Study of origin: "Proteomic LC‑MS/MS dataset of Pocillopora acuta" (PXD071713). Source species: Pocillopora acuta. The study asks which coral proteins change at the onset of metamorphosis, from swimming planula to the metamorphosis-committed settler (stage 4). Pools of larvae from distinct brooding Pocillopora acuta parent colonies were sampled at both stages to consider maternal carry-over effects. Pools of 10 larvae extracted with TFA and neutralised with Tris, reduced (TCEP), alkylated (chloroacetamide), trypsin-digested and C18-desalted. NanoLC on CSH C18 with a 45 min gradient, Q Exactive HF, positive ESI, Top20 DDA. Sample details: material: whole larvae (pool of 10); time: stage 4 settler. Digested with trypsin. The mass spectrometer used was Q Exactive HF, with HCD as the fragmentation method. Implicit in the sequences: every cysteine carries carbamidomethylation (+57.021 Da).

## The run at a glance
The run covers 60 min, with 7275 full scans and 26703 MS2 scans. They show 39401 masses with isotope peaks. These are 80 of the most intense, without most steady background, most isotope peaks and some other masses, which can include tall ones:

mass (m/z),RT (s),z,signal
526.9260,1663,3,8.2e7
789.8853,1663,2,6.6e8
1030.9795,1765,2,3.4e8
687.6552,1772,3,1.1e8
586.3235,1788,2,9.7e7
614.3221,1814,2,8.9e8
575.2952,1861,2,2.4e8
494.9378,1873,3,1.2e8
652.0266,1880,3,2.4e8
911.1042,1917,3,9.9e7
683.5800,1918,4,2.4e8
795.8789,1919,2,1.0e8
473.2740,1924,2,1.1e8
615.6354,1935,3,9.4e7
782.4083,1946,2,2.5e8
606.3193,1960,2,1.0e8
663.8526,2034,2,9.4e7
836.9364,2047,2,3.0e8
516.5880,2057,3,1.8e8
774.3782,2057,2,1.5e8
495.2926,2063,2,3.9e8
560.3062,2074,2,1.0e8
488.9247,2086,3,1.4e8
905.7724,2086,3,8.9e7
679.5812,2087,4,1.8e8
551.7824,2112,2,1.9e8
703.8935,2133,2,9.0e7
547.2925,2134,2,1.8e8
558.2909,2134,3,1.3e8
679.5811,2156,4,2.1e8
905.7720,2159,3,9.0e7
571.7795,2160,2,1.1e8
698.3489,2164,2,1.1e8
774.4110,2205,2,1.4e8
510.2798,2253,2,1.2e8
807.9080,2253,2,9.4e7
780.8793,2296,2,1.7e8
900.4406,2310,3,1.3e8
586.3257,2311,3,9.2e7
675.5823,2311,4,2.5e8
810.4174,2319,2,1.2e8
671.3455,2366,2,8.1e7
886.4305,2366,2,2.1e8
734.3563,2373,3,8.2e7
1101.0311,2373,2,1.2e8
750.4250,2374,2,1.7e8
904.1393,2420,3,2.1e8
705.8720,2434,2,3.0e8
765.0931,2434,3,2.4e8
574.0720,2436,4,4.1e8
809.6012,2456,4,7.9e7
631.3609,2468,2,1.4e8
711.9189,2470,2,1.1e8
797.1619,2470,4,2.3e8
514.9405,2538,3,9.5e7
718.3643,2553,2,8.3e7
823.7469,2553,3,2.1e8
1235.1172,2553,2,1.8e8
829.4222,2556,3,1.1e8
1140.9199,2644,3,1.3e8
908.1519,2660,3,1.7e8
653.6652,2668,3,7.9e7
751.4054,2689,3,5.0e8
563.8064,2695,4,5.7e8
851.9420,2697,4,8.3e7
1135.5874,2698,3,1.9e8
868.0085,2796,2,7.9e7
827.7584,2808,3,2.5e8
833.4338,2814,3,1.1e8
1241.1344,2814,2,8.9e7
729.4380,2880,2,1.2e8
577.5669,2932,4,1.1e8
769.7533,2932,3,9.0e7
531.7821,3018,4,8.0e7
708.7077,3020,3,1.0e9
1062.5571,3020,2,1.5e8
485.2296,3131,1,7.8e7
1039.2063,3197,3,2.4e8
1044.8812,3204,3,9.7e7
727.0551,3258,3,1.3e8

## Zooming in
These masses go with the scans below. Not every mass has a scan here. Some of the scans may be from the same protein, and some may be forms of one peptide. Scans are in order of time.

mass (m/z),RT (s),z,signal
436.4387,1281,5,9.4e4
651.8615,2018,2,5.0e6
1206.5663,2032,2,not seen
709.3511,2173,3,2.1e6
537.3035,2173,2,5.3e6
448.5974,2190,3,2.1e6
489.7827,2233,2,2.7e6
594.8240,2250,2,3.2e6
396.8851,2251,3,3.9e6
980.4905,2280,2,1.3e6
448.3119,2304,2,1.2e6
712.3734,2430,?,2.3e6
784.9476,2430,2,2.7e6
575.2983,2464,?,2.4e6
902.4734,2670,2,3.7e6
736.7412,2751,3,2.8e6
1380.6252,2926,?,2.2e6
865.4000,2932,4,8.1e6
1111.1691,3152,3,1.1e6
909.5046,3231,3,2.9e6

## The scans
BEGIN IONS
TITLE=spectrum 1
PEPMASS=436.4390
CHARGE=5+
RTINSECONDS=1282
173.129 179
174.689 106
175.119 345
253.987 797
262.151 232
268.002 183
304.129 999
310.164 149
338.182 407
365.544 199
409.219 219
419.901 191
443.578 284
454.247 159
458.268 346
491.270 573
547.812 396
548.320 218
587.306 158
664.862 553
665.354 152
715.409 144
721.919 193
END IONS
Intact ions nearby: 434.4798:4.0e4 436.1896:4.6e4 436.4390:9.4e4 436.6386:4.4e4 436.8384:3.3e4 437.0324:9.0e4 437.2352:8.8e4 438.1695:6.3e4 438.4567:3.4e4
Fragment ions:
mz,ion
175.119,y1
262.151,y2
458.268,y4
587.306,y5
715.409,y6
454.247,b7^2
Shortlist: {"YKHEHIVENLSLKEPVSR": 0.90}
Source protein: Ras GTPase-activating protein 1 (pdam_00013957, A0A3M6TBT2, Pocillopora damicornis)

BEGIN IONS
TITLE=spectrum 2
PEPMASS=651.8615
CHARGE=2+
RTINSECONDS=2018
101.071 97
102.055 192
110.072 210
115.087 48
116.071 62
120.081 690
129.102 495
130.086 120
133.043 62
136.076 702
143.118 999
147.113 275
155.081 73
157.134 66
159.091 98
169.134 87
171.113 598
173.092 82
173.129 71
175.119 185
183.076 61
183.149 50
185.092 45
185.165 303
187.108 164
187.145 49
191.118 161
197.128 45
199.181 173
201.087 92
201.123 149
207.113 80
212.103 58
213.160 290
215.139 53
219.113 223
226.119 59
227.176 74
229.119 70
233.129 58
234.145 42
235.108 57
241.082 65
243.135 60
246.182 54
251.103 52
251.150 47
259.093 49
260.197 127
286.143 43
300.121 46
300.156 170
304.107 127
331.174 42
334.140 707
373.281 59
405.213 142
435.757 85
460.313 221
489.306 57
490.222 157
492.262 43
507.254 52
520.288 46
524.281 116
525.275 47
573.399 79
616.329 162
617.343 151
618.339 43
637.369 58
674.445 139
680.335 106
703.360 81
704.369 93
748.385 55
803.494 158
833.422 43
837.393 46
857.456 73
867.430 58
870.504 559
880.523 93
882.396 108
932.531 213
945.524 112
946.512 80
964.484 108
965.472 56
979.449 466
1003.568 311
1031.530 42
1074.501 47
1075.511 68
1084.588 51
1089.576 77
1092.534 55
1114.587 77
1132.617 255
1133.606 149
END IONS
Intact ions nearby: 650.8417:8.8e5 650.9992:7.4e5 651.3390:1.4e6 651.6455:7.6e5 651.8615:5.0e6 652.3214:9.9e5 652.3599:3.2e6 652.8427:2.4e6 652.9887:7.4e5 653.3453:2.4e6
Fragment ions:
mz,ion
147.113,y1
260.197,y2
373.281,y3
460.313,y4
573.399,y5
674.445,y6
803.494,y7
932.531,y8
1003.568,y9
1132.617,y10
171.113,b2
300.156,b3
129.102,y1-H2O
130.086,y1-NH3
143.118,a2
102.055,immonium E
Shortlist: {"AVEAEETISLLK": 0.99}
Source protein: tRNA-binding domain-containing protein (PMEA_00032443, A0AAU9XVX2, Pocillopora meandrina)

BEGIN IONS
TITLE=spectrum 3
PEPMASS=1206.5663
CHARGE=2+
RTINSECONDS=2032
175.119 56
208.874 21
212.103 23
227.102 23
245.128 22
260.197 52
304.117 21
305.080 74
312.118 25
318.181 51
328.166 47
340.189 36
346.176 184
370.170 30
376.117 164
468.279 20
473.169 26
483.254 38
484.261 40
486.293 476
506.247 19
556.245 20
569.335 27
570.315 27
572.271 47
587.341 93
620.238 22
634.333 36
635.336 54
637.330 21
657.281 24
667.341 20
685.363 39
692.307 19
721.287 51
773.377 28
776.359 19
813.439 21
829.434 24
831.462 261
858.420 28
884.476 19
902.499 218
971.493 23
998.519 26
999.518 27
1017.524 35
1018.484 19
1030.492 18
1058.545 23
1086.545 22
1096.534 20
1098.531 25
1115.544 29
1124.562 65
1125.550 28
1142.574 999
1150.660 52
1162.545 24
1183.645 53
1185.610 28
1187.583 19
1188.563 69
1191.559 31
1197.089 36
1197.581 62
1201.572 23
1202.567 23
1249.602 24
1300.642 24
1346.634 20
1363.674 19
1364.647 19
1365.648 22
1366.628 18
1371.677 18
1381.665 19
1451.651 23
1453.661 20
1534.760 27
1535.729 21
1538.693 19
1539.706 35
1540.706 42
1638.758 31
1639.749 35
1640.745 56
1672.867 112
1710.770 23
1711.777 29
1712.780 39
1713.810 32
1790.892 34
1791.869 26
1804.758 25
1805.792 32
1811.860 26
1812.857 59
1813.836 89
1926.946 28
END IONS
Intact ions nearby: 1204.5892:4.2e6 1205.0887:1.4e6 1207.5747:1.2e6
Fragment ions:
mz,ion
175.119,y1
773.377,y7
506.247,b4
692.307,b6
1638.758,b14
657.281,y6-NH3
1639.749,b14 M+1
1640.745,b14 M+2
Shortlist: {"RHPDADTLFVEEIDVGEESPR as its M+1 isotope": 0.30, "GPGKTMQVEPHVSGEEREDSSR": 0.15}
Source protein: tRNA-binding domain-containing protein (PMEA_00032443, A0AAU9XVX2, Pocillopora meandrina), if the peptide is right

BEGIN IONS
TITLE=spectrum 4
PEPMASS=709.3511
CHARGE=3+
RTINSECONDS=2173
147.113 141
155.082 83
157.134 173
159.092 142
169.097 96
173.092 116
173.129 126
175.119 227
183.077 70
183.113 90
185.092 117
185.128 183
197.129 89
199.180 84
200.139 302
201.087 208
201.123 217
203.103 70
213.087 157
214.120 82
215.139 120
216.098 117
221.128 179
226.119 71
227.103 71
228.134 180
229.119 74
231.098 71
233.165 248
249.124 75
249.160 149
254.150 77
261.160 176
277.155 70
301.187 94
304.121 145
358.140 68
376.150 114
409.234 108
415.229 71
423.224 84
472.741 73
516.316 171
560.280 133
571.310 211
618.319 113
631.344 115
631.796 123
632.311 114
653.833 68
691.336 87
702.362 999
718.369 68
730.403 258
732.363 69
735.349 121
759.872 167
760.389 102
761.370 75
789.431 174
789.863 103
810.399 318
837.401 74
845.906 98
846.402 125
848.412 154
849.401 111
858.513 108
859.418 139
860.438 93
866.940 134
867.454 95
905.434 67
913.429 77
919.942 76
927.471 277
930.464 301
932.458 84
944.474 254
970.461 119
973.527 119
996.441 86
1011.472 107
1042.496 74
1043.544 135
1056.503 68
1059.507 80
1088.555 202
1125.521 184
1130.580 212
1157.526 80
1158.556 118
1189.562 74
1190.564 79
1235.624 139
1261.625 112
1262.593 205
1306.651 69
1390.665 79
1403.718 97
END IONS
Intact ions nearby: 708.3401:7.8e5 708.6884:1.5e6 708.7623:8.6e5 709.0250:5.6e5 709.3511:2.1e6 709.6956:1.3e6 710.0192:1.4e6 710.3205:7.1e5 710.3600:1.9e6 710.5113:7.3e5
Fragment ions:
mz,ion
175.119,y1
516.316,y4
631.344,y5
730.403,y6
858.513,y7
973.527,y8
1088.555,y9
1235.624,y10
618.319,y10^2
1306.651,y11
653.833,y11^2
1403.718,y12
702.362,y12^2
759.872,y13^2
810.399,y14^2
866.940,y15^2
231.098,b2
213.087,b2-H2O
376.150,b3-H2O
203.103,a2
Shortlist: {"ETYLTDPAFDDKVDEIVR": 0.99}
Source protein: Gamma-glutamyltransferase (pdam_00020128, A0A3M6UBR7, Pocillopora damicornis)

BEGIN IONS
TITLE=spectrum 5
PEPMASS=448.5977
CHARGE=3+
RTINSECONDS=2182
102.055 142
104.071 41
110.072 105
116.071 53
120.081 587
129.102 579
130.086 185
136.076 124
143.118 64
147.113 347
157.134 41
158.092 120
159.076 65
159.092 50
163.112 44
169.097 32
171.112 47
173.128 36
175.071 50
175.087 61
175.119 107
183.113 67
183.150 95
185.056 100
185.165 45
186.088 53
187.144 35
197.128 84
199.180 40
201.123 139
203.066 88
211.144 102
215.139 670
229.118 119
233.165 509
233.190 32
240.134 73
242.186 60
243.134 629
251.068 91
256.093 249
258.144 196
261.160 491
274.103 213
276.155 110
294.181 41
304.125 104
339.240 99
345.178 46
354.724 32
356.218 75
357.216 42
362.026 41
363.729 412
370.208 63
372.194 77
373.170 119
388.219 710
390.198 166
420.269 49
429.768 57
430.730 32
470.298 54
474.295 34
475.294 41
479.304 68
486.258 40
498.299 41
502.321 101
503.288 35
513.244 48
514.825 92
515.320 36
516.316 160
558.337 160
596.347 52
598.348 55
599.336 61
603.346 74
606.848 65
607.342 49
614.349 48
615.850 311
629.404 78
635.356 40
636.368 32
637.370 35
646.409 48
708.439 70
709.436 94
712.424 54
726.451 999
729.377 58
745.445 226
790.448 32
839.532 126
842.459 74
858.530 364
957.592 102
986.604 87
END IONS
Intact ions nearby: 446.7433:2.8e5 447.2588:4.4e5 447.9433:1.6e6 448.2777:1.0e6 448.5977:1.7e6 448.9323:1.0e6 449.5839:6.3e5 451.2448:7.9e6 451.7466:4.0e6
Fragment ions:
mz,ion
147.113,y1
276.155,y2
502.321,y4
745.445,y6
858.530,y7
429.768,y7^2
957.592,y8
479.304,y8^2
514.825,y9^2
558.337,y10^2
615.850,y11^2
229.118,b2
486.258,b5
599.336,b6
842.459,b8
129.102,y1-H2O
130.086,y1-NH3
258.144,y2-H2O
470.298,y8-H2O^2
606.848,y11-H2O^2
607.342,y11-NH3^2
201.123,a2
256.093,internal DSA-H2O
274.103,internal DSA
357.216,internal LKD
373.170,internal DSAV
102.055,immonium E
Shortlist: {"IDSAVLKDILEK": 0.99}
Source protein: L-tyrosine decarboxylase (pdam_00012806, A0A3M6T825, Pocillopora damicornis)
Probably mixed in: IEIFIPLKPGSK/3 at m/z 447.94, with b2 243.134, b3 356.218, y4 388.219, b4 503.288, y5 516.316, y7 726.451, y8 839.532, y9 986.604

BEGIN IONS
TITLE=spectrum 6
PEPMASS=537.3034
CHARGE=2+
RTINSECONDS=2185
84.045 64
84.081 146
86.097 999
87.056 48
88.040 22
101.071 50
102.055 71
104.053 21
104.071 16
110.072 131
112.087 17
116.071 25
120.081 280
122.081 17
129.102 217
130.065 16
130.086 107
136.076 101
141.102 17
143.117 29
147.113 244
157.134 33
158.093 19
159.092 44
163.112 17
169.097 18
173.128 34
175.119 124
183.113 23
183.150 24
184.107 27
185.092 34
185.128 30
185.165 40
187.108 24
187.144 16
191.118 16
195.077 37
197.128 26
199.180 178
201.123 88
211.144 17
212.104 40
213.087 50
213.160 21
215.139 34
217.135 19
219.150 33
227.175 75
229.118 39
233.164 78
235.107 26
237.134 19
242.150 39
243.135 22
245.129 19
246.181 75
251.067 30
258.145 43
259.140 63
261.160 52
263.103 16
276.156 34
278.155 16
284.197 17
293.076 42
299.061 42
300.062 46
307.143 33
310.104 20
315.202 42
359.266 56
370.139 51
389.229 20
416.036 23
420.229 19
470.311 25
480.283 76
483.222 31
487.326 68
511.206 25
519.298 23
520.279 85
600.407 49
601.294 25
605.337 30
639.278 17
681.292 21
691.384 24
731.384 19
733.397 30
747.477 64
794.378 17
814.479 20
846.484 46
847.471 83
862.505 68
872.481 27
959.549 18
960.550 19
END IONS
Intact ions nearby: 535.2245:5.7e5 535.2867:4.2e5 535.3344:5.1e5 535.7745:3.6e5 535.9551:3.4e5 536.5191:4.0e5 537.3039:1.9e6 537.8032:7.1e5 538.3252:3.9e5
Fragment ions:
mz,ion
147.113,y1
246.181,y2
359.266,y3
487.326,y4
600.407,y5
747.477,y6
862.505,y7
959.549,y8
480.283,y8^2
212.104,b2
129.102,y1-H2O
130.086,y1-NH3
195.077,b2-NH3
310.104,b3-NH3
87.056,a1
184.107,a2
185.092,internal PD-CO
185.165,internal IV-CO
213.087,internal PD
213.160,internal IV
233.164,internal FL-CO
235.107,internal DF-CO
242.150,internal LQ
261.160,internal FL
263.103,internal DF
84.045,immonium Q-NH3
84.081,immonium K-NH3
86.097,immonium L/I
88.040,immonium D
101.071,immonium Q
120.081,immonium F
960.550,y8 M+1
Shortlist: {"NPDFLQIVK": 0.99}
Source protein: L-tyrosine decarboxylase (pdam_00012806, A0A3M6T825, Pocillopora damicornis)

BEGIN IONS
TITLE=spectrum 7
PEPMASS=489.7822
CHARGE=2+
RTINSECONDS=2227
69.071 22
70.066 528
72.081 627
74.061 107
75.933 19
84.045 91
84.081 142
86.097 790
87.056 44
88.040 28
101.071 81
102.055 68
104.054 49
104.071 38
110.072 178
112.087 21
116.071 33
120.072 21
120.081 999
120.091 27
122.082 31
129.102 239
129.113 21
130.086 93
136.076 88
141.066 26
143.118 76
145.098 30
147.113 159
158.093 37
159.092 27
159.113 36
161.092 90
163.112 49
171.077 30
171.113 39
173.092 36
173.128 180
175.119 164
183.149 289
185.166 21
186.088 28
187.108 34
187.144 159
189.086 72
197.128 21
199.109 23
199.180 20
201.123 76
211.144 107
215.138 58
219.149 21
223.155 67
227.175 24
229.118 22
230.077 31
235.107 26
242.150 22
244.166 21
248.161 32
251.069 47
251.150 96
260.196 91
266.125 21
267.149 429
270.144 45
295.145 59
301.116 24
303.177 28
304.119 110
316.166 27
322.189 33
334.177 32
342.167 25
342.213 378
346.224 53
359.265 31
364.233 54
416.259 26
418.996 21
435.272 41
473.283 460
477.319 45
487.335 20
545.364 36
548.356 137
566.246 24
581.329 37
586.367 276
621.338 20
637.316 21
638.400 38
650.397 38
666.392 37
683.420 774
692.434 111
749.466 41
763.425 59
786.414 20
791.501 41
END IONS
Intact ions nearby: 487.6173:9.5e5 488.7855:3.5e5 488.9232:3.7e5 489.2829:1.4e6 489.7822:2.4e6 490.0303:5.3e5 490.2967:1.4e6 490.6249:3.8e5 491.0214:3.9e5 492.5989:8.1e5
Fragment ions:
mz,ion
175.119,y1
303.177,y2
416.259,y3
473.283,y4
586.367,y5
683.420,y6
342.213,y6^2
295.145,b2
158.093,y1-NH3
666.392,y6-NH3
786.414,b7-NH3
267.149,a2
143.118,internal LG-CO
171.113,internal LG
183.149,internal PL-CO
211.144,internal PL
242.150,internal LQ
70.066,immonium P
84.045,immonium Q-NH3
86.097,immonium L/I
101.071,immonium Q
112.087,immonium R-NH3
120.081,immonium F
129.113,immonium R
Shortlist: {"FFPLGLQR as its M+1 isotope": 0.99}
Source protein: L-tyrosine decarboxylase (pdam_00012806, A0A3M6T825, Pocillopora damicornis)

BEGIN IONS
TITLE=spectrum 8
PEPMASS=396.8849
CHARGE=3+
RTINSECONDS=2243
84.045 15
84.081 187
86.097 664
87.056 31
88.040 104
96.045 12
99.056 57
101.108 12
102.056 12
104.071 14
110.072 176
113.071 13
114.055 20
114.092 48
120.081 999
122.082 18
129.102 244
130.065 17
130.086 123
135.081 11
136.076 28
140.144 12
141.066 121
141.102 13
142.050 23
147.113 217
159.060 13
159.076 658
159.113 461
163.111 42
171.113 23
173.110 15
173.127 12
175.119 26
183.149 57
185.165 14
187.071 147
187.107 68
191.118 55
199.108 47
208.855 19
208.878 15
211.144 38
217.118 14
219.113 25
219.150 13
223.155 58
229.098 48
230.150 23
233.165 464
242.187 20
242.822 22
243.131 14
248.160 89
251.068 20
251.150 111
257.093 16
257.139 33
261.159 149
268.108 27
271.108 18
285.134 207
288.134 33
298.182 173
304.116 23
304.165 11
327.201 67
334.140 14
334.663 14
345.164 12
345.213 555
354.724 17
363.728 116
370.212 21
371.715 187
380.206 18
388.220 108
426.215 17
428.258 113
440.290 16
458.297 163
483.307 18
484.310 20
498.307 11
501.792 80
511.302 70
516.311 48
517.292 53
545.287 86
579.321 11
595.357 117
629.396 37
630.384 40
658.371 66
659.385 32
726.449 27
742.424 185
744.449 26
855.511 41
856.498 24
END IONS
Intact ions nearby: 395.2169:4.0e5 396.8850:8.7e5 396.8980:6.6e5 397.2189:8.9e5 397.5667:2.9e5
Fragment ions:
mz,ion
147.113,y1
248.160,y2
345.213,y3
173.110,y3^2
458.297,y4
595.357,y5
298.182,y5^2
742.424,y6
371.715,y6^2
855.511,y7
428.258,y7^2
501.792,y8^2
187.071,b2
334.140,b3
129.102,y1-H2O
130.086,y1-NH3
230.150,y2-H2O
327.201,y3-H2O
440.290,y4-H2O
88.040,a1
159.076,a2
171.113,internal PT-CO
183.149,internal IP-CO
191.118,internal AF-CO
199.108,internal PT
211.144,internal IP
219.113,internal AF
223.155,internal HI-CO
233.165,internal FL-CO
251.150,internal HI
257.139,internal FH-CO
261.159,internal FL
285.134,internal FH
511.302,internal LFHI
545.287,internal FLFH
84.081,immonium K-NH3
86.097,immonium L/I
101.108,immonium K
110.072,immonium H
120.081,immonium F
Shortlist: {"DAFLFHIPTK": 0.99}
Source protein: L-tyrosine decarboxylase (pdam_00012806, A0A3M6T825, Pocillopora damicornis)
Probably mixed in: LKIEIFIPLKPGSK/4 at m/z 396.50, with b2 242.187, y4 388.220, b4 484.310, y5 516.311, y6 629.396, y7 726.449

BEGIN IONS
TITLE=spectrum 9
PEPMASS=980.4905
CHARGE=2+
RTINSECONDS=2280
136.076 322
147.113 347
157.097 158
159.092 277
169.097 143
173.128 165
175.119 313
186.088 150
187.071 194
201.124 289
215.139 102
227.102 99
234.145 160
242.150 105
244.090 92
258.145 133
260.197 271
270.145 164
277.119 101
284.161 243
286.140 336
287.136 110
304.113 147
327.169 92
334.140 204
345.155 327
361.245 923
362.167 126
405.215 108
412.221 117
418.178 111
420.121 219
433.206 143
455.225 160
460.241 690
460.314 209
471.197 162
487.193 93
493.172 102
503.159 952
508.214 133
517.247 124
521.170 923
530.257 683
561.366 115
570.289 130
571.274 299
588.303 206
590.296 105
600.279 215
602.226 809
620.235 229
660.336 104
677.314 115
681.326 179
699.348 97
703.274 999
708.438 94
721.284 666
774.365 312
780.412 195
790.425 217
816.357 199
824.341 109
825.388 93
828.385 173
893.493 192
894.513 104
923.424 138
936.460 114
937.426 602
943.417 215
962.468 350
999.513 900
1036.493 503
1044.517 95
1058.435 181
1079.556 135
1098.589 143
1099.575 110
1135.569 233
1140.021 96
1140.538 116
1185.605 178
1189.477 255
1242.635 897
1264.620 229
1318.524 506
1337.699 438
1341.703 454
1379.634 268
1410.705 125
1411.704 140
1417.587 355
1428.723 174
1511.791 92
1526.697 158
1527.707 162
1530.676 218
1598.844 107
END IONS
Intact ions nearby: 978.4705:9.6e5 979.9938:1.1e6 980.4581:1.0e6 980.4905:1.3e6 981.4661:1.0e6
Fragment ions:
mz,ion
175.119,y1
660.336,y5
999.513,y8
1098.589,y9
1185.605,y10
1242.635,y11
1341.703,y12
1598.844,y15
201.124,b2
487.193,b5-H2O
600.279,b6-H2O
699.348,b7-H2O
1410.705,b14-H2O
173.128,a2
1411.704,b14-H2O M+1
Shortlist: {"TVCSGLVGSVPLEELQDR as its M+1 isotope": 0.99}
Source protein: tRNA-binding domain-containing protein (PMEA_00032443, A0AAU9XVX2, Pocillopora meandrina)

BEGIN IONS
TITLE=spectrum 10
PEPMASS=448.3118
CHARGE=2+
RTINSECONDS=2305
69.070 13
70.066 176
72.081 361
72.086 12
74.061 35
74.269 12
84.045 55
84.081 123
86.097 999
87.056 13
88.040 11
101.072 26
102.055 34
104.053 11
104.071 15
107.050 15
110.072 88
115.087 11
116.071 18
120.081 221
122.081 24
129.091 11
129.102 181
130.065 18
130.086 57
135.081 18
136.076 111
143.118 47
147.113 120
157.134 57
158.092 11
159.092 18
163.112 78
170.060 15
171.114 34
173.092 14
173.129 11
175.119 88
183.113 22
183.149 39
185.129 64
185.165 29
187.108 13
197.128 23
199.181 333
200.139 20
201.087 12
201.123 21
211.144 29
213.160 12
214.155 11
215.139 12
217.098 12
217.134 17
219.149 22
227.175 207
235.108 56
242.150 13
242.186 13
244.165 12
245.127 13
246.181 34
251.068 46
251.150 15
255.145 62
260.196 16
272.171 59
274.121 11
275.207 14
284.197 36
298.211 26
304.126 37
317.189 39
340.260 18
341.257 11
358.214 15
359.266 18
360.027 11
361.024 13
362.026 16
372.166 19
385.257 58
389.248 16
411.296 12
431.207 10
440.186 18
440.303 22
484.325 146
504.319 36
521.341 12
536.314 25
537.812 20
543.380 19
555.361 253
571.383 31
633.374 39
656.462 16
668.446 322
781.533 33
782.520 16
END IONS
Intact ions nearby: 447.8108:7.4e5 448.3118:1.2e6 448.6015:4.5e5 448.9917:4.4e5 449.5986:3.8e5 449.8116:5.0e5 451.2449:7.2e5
Fragment ions:
mz,ion
175.119,y1
272.171,y2
385.257,y3
484.325,y4
555.361,y5
668.446,y6
781.533,y7
227.175,b2
340.260,b3
411.296,b4
158.092,y1-NH3
255.145,y2-NH3
199.181,a2
143.118,internal AV-CO
157.134,internal LA-CO
171.114,internal AV
183.149,internal IP-CO
185.129,internal LA
185.165,internal VI-CO
211.144,internal IP
213.160,internal VI
284.197,internal LAV
298.211,internal LLA
70.066,immonium P
72.081,immonium V
86.097,immonium L/I
Shortlist: {"LLLAVIPR as its M+1 isotope": 0.99}
Source protein: S-methyl-5'-thioadenosine phosphorylase (pdam_00013244, A0A3M6TIH3, Pocillopora damicornis)

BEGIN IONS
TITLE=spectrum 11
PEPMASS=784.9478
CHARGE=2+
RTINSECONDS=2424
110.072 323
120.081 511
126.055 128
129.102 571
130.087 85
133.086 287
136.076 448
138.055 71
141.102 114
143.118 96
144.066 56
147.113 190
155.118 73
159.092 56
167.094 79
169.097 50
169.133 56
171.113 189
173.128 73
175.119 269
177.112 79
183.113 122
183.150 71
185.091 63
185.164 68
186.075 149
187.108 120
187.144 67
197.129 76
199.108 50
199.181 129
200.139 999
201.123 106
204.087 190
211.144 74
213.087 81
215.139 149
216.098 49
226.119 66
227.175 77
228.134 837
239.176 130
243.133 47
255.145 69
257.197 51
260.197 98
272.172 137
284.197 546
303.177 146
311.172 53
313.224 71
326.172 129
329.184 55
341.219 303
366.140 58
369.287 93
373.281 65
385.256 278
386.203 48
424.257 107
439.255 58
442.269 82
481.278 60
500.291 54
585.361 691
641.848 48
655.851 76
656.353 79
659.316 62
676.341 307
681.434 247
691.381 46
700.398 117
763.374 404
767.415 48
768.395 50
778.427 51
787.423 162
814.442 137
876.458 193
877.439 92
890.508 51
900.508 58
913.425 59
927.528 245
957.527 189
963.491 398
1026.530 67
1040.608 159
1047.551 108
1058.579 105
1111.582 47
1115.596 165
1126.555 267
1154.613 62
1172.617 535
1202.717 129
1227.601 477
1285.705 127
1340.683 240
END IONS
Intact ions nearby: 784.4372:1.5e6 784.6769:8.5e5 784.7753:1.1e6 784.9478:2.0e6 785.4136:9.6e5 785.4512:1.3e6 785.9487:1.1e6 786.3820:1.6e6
Fragment ions:
mz,ion
147.113,y1
260.197,y2
373.281,y3
585.361,y5
787.423,y7
900.508,y8
957.527,y9
1058.579,y10
1115.596,y11
1172.617,y12
1285.705,y13
171.113,b2
284.197,b3
129.102,y1-H2O
130.087,y1-NH3
1154.613,y12-H2O
691.381,y14-NH3^2
143.118,a2
216.098,internal GGT
326.172,internal PDI
329.184,internal IGGT
439.255,internal PDIL
Shortlist: {"IGIIGGTGLSDPDILK": 0.99}
Source protein: S-methyl-5'-thioadenosine phosphorylase (pdam_00013244, A0A3M6TIH3, Pocillopora damicornis)
Probably mixed in: NIITYSLSPFEQR/2 at m/z 784.41, with y1 175.119, b2 228.134, y2 303.177, b3 341.219, b4 442.269, y5 676.341, y6 763.374, y7 876.458, y8 963.491, y9 1126.555, y10 1227.601, y11 1340.683

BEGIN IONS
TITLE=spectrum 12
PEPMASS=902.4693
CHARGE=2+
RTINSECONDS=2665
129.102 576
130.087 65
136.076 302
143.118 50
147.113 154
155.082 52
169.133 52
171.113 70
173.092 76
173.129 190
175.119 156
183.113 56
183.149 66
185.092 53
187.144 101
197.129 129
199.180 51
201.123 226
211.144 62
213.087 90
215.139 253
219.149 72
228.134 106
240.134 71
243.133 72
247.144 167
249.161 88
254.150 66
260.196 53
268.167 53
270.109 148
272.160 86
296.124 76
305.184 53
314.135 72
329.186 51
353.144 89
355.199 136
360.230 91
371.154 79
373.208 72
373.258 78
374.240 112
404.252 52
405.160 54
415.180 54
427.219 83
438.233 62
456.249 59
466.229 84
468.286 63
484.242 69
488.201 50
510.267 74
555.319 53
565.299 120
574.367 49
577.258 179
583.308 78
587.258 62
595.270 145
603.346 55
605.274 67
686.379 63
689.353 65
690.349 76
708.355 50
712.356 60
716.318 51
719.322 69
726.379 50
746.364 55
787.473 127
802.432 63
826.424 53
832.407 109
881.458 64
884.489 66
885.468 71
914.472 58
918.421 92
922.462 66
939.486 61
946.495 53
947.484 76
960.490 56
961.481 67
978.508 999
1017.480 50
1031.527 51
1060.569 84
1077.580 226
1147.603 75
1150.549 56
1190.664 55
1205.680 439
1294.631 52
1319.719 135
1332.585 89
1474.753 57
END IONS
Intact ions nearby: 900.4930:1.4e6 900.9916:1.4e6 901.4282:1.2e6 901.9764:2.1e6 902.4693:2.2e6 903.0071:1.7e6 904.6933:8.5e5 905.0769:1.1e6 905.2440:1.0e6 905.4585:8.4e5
Fragment ions:
mz,ion
147.113,y1
260.196,y2
374.240,y3
881.458,y7
978.508,y8
1077.580,y9
1190.664,y10
243.133,b2
129.102,y1-H2O
130.087,y1-NH3
961.481,y8-NH3
595.270,b6-H2O
708.355,b7-H2O
215.139,a2
272.160,a3
268.167,internal IGP
270.109,internal GPD
296.124,internal PDT-H2O
314.135,internal PDT
371.154,internal GPDT
405.160,internal PCF
427.219,internal PDTL
605.274,internal PCFTV
719.322,internal PCFTVN
Shortlist: {"EIGPDTLVPCFTVNLK as its M+1 isotope": 0.99}
Source protein: L-tyrosine decarboxylase (pdam_00012806, A0A3M6T825, Pocillopora damicornis)

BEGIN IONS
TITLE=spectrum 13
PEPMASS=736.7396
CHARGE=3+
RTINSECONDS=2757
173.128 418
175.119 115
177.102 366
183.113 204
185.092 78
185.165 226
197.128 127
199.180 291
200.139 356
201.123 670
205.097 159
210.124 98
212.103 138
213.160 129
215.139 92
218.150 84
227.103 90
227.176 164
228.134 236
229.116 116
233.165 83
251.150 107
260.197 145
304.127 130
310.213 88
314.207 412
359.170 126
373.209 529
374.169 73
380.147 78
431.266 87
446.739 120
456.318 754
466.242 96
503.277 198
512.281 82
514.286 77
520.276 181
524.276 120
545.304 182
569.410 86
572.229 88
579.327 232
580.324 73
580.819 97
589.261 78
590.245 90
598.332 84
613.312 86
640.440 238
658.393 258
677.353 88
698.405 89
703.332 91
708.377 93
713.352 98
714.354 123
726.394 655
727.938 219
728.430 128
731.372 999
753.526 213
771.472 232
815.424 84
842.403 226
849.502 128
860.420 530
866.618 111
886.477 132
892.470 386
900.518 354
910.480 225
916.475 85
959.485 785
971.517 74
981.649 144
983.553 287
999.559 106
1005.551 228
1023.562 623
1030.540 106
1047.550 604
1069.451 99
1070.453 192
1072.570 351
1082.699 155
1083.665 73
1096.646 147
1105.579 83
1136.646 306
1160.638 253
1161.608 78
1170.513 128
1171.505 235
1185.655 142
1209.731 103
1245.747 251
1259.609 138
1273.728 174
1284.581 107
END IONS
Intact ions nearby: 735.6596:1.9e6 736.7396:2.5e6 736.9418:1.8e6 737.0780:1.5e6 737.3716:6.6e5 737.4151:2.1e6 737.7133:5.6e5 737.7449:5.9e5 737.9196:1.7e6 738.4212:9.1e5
Fragment ions:
mz,ion
373.209,y3
520.276,y4
731.372,y6
860.420,y7
959.485,y8
1072.570,y9
1185.655,y10
251.150,b2
466.242,b4
579.327,b5
726.394,b6
910.480,b8
1023.562,b9
512.281,b9^2
1136.646,b10
714.354,y6-NH3
842.403,y7-H2O
708.377,b6-H2O
892.470,b8-H2O
446.739,b8-H2O^2
1005.551,b9-H2O
503.277,b9-H2O^2
359.170,internal PNF
374.169,internal FPE
Shortlist: {"LHSQLFPSIILVEPNFPEK": 0.99}
Source protein: Gamma-glutamyltransferase (pdam_00020128, A0A3M6UBR7, Pocillopora damicornis)
Probably mixed in: TVLIM(ox)ELINNVAK/2 at m/z 737.42, with b2 201.123, y2 218.150, b3 314.207, y4 431.266, y5 545.304, y6 658.393, y7 771.472, y8 900.518, y9 1047.550, y10 1160.638, y11 1273.728

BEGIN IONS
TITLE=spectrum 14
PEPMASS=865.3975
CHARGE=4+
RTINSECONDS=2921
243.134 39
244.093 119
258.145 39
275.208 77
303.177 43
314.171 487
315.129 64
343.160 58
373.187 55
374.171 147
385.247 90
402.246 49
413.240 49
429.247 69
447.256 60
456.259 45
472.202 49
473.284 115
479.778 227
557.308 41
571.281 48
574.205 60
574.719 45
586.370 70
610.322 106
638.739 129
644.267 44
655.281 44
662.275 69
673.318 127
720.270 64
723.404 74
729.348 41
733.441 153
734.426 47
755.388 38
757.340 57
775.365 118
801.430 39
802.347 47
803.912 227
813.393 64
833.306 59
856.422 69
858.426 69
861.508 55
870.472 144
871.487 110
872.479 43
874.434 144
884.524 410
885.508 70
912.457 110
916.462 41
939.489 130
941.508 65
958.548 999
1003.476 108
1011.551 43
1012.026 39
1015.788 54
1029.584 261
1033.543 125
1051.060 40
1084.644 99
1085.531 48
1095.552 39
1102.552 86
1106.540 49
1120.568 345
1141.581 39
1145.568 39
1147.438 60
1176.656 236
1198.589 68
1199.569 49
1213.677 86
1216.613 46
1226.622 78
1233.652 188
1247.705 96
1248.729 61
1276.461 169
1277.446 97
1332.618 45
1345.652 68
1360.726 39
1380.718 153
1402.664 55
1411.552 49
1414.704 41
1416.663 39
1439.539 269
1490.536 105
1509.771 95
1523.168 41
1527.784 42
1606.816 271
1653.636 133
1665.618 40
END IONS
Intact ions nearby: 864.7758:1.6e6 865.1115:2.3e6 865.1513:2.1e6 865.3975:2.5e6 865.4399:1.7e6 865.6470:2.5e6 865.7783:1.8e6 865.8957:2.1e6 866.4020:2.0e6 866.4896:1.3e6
Fragment ions:
mz,ion
275.208,y2
447.256,y4
610.322,y5
723.404,y6
870.472,y7
1033.543,y8
1120.568,y9
1233.652,y10
1380.718,y11
1509.771,y12
755.388,y12^2
1606.816,y13
803.912,y13^2
1523.168,y24^2
1015.788,y24^3
314.171,b3
413.240,b4
429.247,y4-H2O
1102.552,y9-H2O
385.247,a4
374.171,internal PEF
655.281,internal PQYEH
802.347,internal PQYEHF
Shortlist: {"VVDVPQYEHFDDDEYPEFLSYFLYGDKK as its M+1 isotope": 0.85, "VVDVPQ(deam)YEHFDDDEYPEFLSYFLYGDKK": 0.05}
Source protein: L-tyrosine decarboxylase (pdam_00012806, A0A3M6T825, Pocillopora damicornis)

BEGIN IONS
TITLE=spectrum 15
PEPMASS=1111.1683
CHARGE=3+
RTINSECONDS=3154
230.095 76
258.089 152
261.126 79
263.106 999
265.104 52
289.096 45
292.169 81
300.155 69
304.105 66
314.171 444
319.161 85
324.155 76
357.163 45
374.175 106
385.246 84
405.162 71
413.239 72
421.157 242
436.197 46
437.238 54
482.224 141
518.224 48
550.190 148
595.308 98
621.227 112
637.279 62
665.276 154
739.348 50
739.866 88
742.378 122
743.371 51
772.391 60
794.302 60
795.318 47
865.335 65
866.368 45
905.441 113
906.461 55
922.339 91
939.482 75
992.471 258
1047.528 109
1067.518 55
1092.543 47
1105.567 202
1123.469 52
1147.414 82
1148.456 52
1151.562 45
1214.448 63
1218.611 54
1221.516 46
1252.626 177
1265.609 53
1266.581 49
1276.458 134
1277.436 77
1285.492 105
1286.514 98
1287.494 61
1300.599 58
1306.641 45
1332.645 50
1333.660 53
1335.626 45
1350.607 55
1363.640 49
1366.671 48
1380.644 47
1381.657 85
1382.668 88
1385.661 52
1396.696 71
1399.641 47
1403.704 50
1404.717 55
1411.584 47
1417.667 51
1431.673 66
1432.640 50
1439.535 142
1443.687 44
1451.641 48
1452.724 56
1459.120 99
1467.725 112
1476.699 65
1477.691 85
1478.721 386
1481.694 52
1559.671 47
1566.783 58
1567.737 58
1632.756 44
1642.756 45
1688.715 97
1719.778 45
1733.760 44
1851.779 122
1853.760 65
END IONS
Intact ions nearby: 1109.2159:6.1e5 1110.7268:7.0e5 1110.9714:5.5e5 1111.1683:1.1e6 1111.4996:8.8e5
Fragment ions:
mz,ion
319.161,y3
482.224,y4
595.308,y5
742.378,y6
905.441,y7
992.471,y8
1105.567,y9
1252.626,y10
1381.657,y11
1478.721,y12
739.866,y12^2
1459.120,y23^2
314.171,b3
413.239,b4
1067.518,b9
1559.671,b13
1688.715,b14
1851.779,b15
1123.469,y18-NH3^2
385.246,a4
518.224,internal PQYE
1382.668,y11 M+1
Shortlist: {"VVDVPQYEHFDDDEYPEFLSYFLYGDK as its M+2 isotope": 0.99}
Source protein: L-tyrosine decarboxylase (pdam_00012806, A0A3M6T825, Pocillopora damicornis)

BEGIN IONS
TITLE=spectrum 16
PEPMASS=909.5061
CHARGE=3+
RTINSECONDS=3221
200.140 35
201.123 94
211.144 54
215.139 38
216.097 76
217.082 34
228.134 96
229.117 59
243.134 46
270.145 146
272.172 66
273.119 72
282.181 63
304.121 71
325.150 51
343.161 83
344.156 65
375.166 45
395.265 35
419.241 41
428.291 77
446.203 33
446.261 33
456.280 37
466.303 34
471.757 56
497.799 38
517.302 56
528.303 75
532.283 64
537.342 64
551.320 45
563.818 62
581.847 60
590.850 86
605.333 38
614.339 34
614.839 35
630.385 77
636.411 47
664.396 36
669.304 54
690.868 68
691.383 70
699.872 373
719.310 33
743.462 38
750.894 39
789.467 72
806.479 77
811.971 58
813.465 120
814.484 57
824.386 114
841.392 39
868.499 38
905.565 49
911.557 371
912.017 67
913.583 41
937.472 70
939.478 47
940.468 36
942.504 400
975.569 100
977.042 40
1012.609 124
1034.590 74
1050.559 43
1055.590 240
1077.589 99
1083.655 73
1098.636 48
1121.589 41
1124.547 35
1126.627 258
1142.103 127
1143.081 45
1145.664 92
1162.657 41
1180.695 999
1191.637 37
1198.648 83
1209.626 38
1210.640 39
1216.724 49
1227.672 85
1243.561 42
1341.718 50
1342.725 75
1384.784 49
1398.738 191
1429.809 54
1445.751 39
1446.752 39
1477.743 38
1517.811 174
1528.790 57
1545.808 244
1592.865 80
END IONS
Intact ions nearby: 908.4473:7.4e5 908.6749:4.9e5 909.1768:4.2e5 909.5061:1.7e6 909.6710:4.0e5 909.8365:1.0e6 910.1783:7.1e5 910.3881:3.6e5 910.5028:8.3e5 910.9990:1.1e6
Fragment ions:
mz,ion
446.261,y4
517.302,y5
630.385,y6
743.462,y7
911.557,y9
456.280,y9^2
1012.609,y10
1083.655,y11
1180.695,y12
590.850,y12^2
1384.784,y14
229.117,b2
532.283,b4
813.465,b7
942.504,b8
471.757,b8^2
1055.590,b9
528.303,b9^2
1126.627,b10
563.818,b10^2
1227.672,b11
614.339,b11^2
1341.718,b12
1398.738,b13
699.872,b13^2
1545.808,b14
497.799,y10-H2O^2
581.847,y12-H2O^2
1210.640,b11-NH3
605.333,b11-H2O^2
690.868,b13-H2O^2
1528.790,b14-NH3
201.123,a2
1098.636,a10
1517.811,a14
215.139,internal IE-CO
216.097,internal TN
243.134,internal IE
270.145,internal PAT
273.119,internal TNG
282.181,internal PAI
344.156,internal ATNG
395.265,internal PAIL
466.303,internal PAILA
537.342,internal PAILAA
551.320,internal PATPAI
614.839,b11^2 M+1
1342.725,b12 M+1
Shortlist: {"DLFRPAIEIATNGFPATPAILAAVEK as its M+1 isotope": 0.99}
Source protein: Gamma-glutamyltransferase (pdam_00020128, A0A3M6UBR7, Pocillopora damicornis)

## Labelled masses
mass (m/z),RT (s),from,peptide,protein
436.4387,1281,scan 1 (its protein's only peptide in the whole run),YKHEHIVENLSLKEPVSR,Ras GTPase-activating protein 1 (A0A3M6TBT2) (rests on one peptide)
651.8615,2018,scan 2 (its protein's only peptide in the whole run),AVEAEETISLLK,tRNA-binding domain-containing protein (A0AAU9XVX2) (rests on one peptide)
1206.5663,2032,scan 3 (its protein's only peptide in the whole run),RHPDADTLFVEEIDVGEESPR as its M+1 isotope (only a guess),"tRNA-binding domain-containing protein (A0AAU9XVX2), if the peptide is right (rests on one peptide)"
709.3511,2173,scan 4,ETYLTDPAFDDKVDEIVR,Gamma-glutamyltransferase (A0A3M6UBR7)
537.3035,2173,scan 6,NPDFLQIVK,L-tyrosine decarboxylase (A0A3M6T825)
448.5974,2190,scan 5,IDSAVLKDILEK,L-tyrosine decarboxylase (A0A3M6T825)
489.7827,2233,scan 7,FFPLGLQR as its M+1 isotope,L-tyrosine decarboxylase (A0A3M6T825)
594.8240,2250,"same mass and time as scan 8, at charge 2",DAFLFHIPTK,L-tyrosine decarboxylase (A0A3M6T825)
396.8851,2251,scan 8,DAFLFHIPTK,L-tyrosine decarboxylase (A0A3M6T825)
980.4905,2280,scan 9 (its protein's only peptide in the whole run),TVCSGLVGSVPLEELQDR as its M+1 isotope,tRNA-binding domain-containing protein (A0AAU9XVX2) (rests on one peptide)
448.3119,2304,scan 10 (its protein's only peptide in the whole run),LLLAVIPR as its M+1 isotope,S-methyl-5'-thioadenosine phosphorylase (A0A3M6TIH3) (rests on one peptide)
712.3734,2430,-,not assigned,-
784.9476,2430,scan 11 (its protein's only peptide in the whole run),IGIIGGTGLSDPDILK,S-methyl-5'-thioadenosine phosphorylase (A0A3M6TIH3) (rests on one peptide)
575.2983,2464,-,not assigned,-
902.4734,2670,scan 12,EIGPDTLVPCFTVNLK as its M+1 isotope,L-tyrosine decarboxylase (A0A3M6T825)
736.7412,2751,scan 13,LHSQLFPSIILVEPNFPEK,Gamma-glutamyltransferase (A0A3M6UBR7)
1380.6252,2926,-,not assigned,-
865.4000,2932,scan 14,VVDVPQYEHFDDDEYPEFLSYFLYGDKK as its M+1 isotope,L-tyrosine decarboxylase (A0A3M6T825)
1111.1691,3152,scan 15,VVDVPQYEHFDDDEYPEFLSYFLYGDK as its M+2 isotope,L-tyrosine decarboxylase (A0A3M6T825)
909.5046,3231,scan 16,DLFRPAIEIATNGFPATPAILAAVEK as its M+1 isotope,Gamma-glutamyltransferase (A0A3M6UBR7)

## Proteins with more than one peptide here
- Scans 2 and 9: 2 peptides of tRNA-binding domain-containing protein (PMEA_00032443, A0AAU9XVX2, Pocillopora meandrina). These scans cover residues 45-56 and 215-232 of its 341 residues. Scan 3 may belong here too.
- Scans 4, 13 and 16: 3 peptides of Gamma-glutamyltransferase (pdam_00020128, A0A3M6UBR7, Pocillopora damicornis). These scans cover residues 204-229, 376-393 and 550-568 of its 626 residues.
- Scans 5, 6, 7, 8, 12, 14 and 15: 7 peptides of L-tyrosine decarboxylase (pdam_00012806, A0A3M6T825, Pocillopora damicornis). These scans cover residues 215-222, 348-359, 608-623 and 842-888 of its 968 residues.
- Scans 10 and 11: 2 peptides of S-methyl-5'-thioadenosine phosphorylase (pdam_00013244, A0A3M6TIH3, Pocillopora damicornis). These scans cover residues 6-21 and 244-251 of its 277 residues.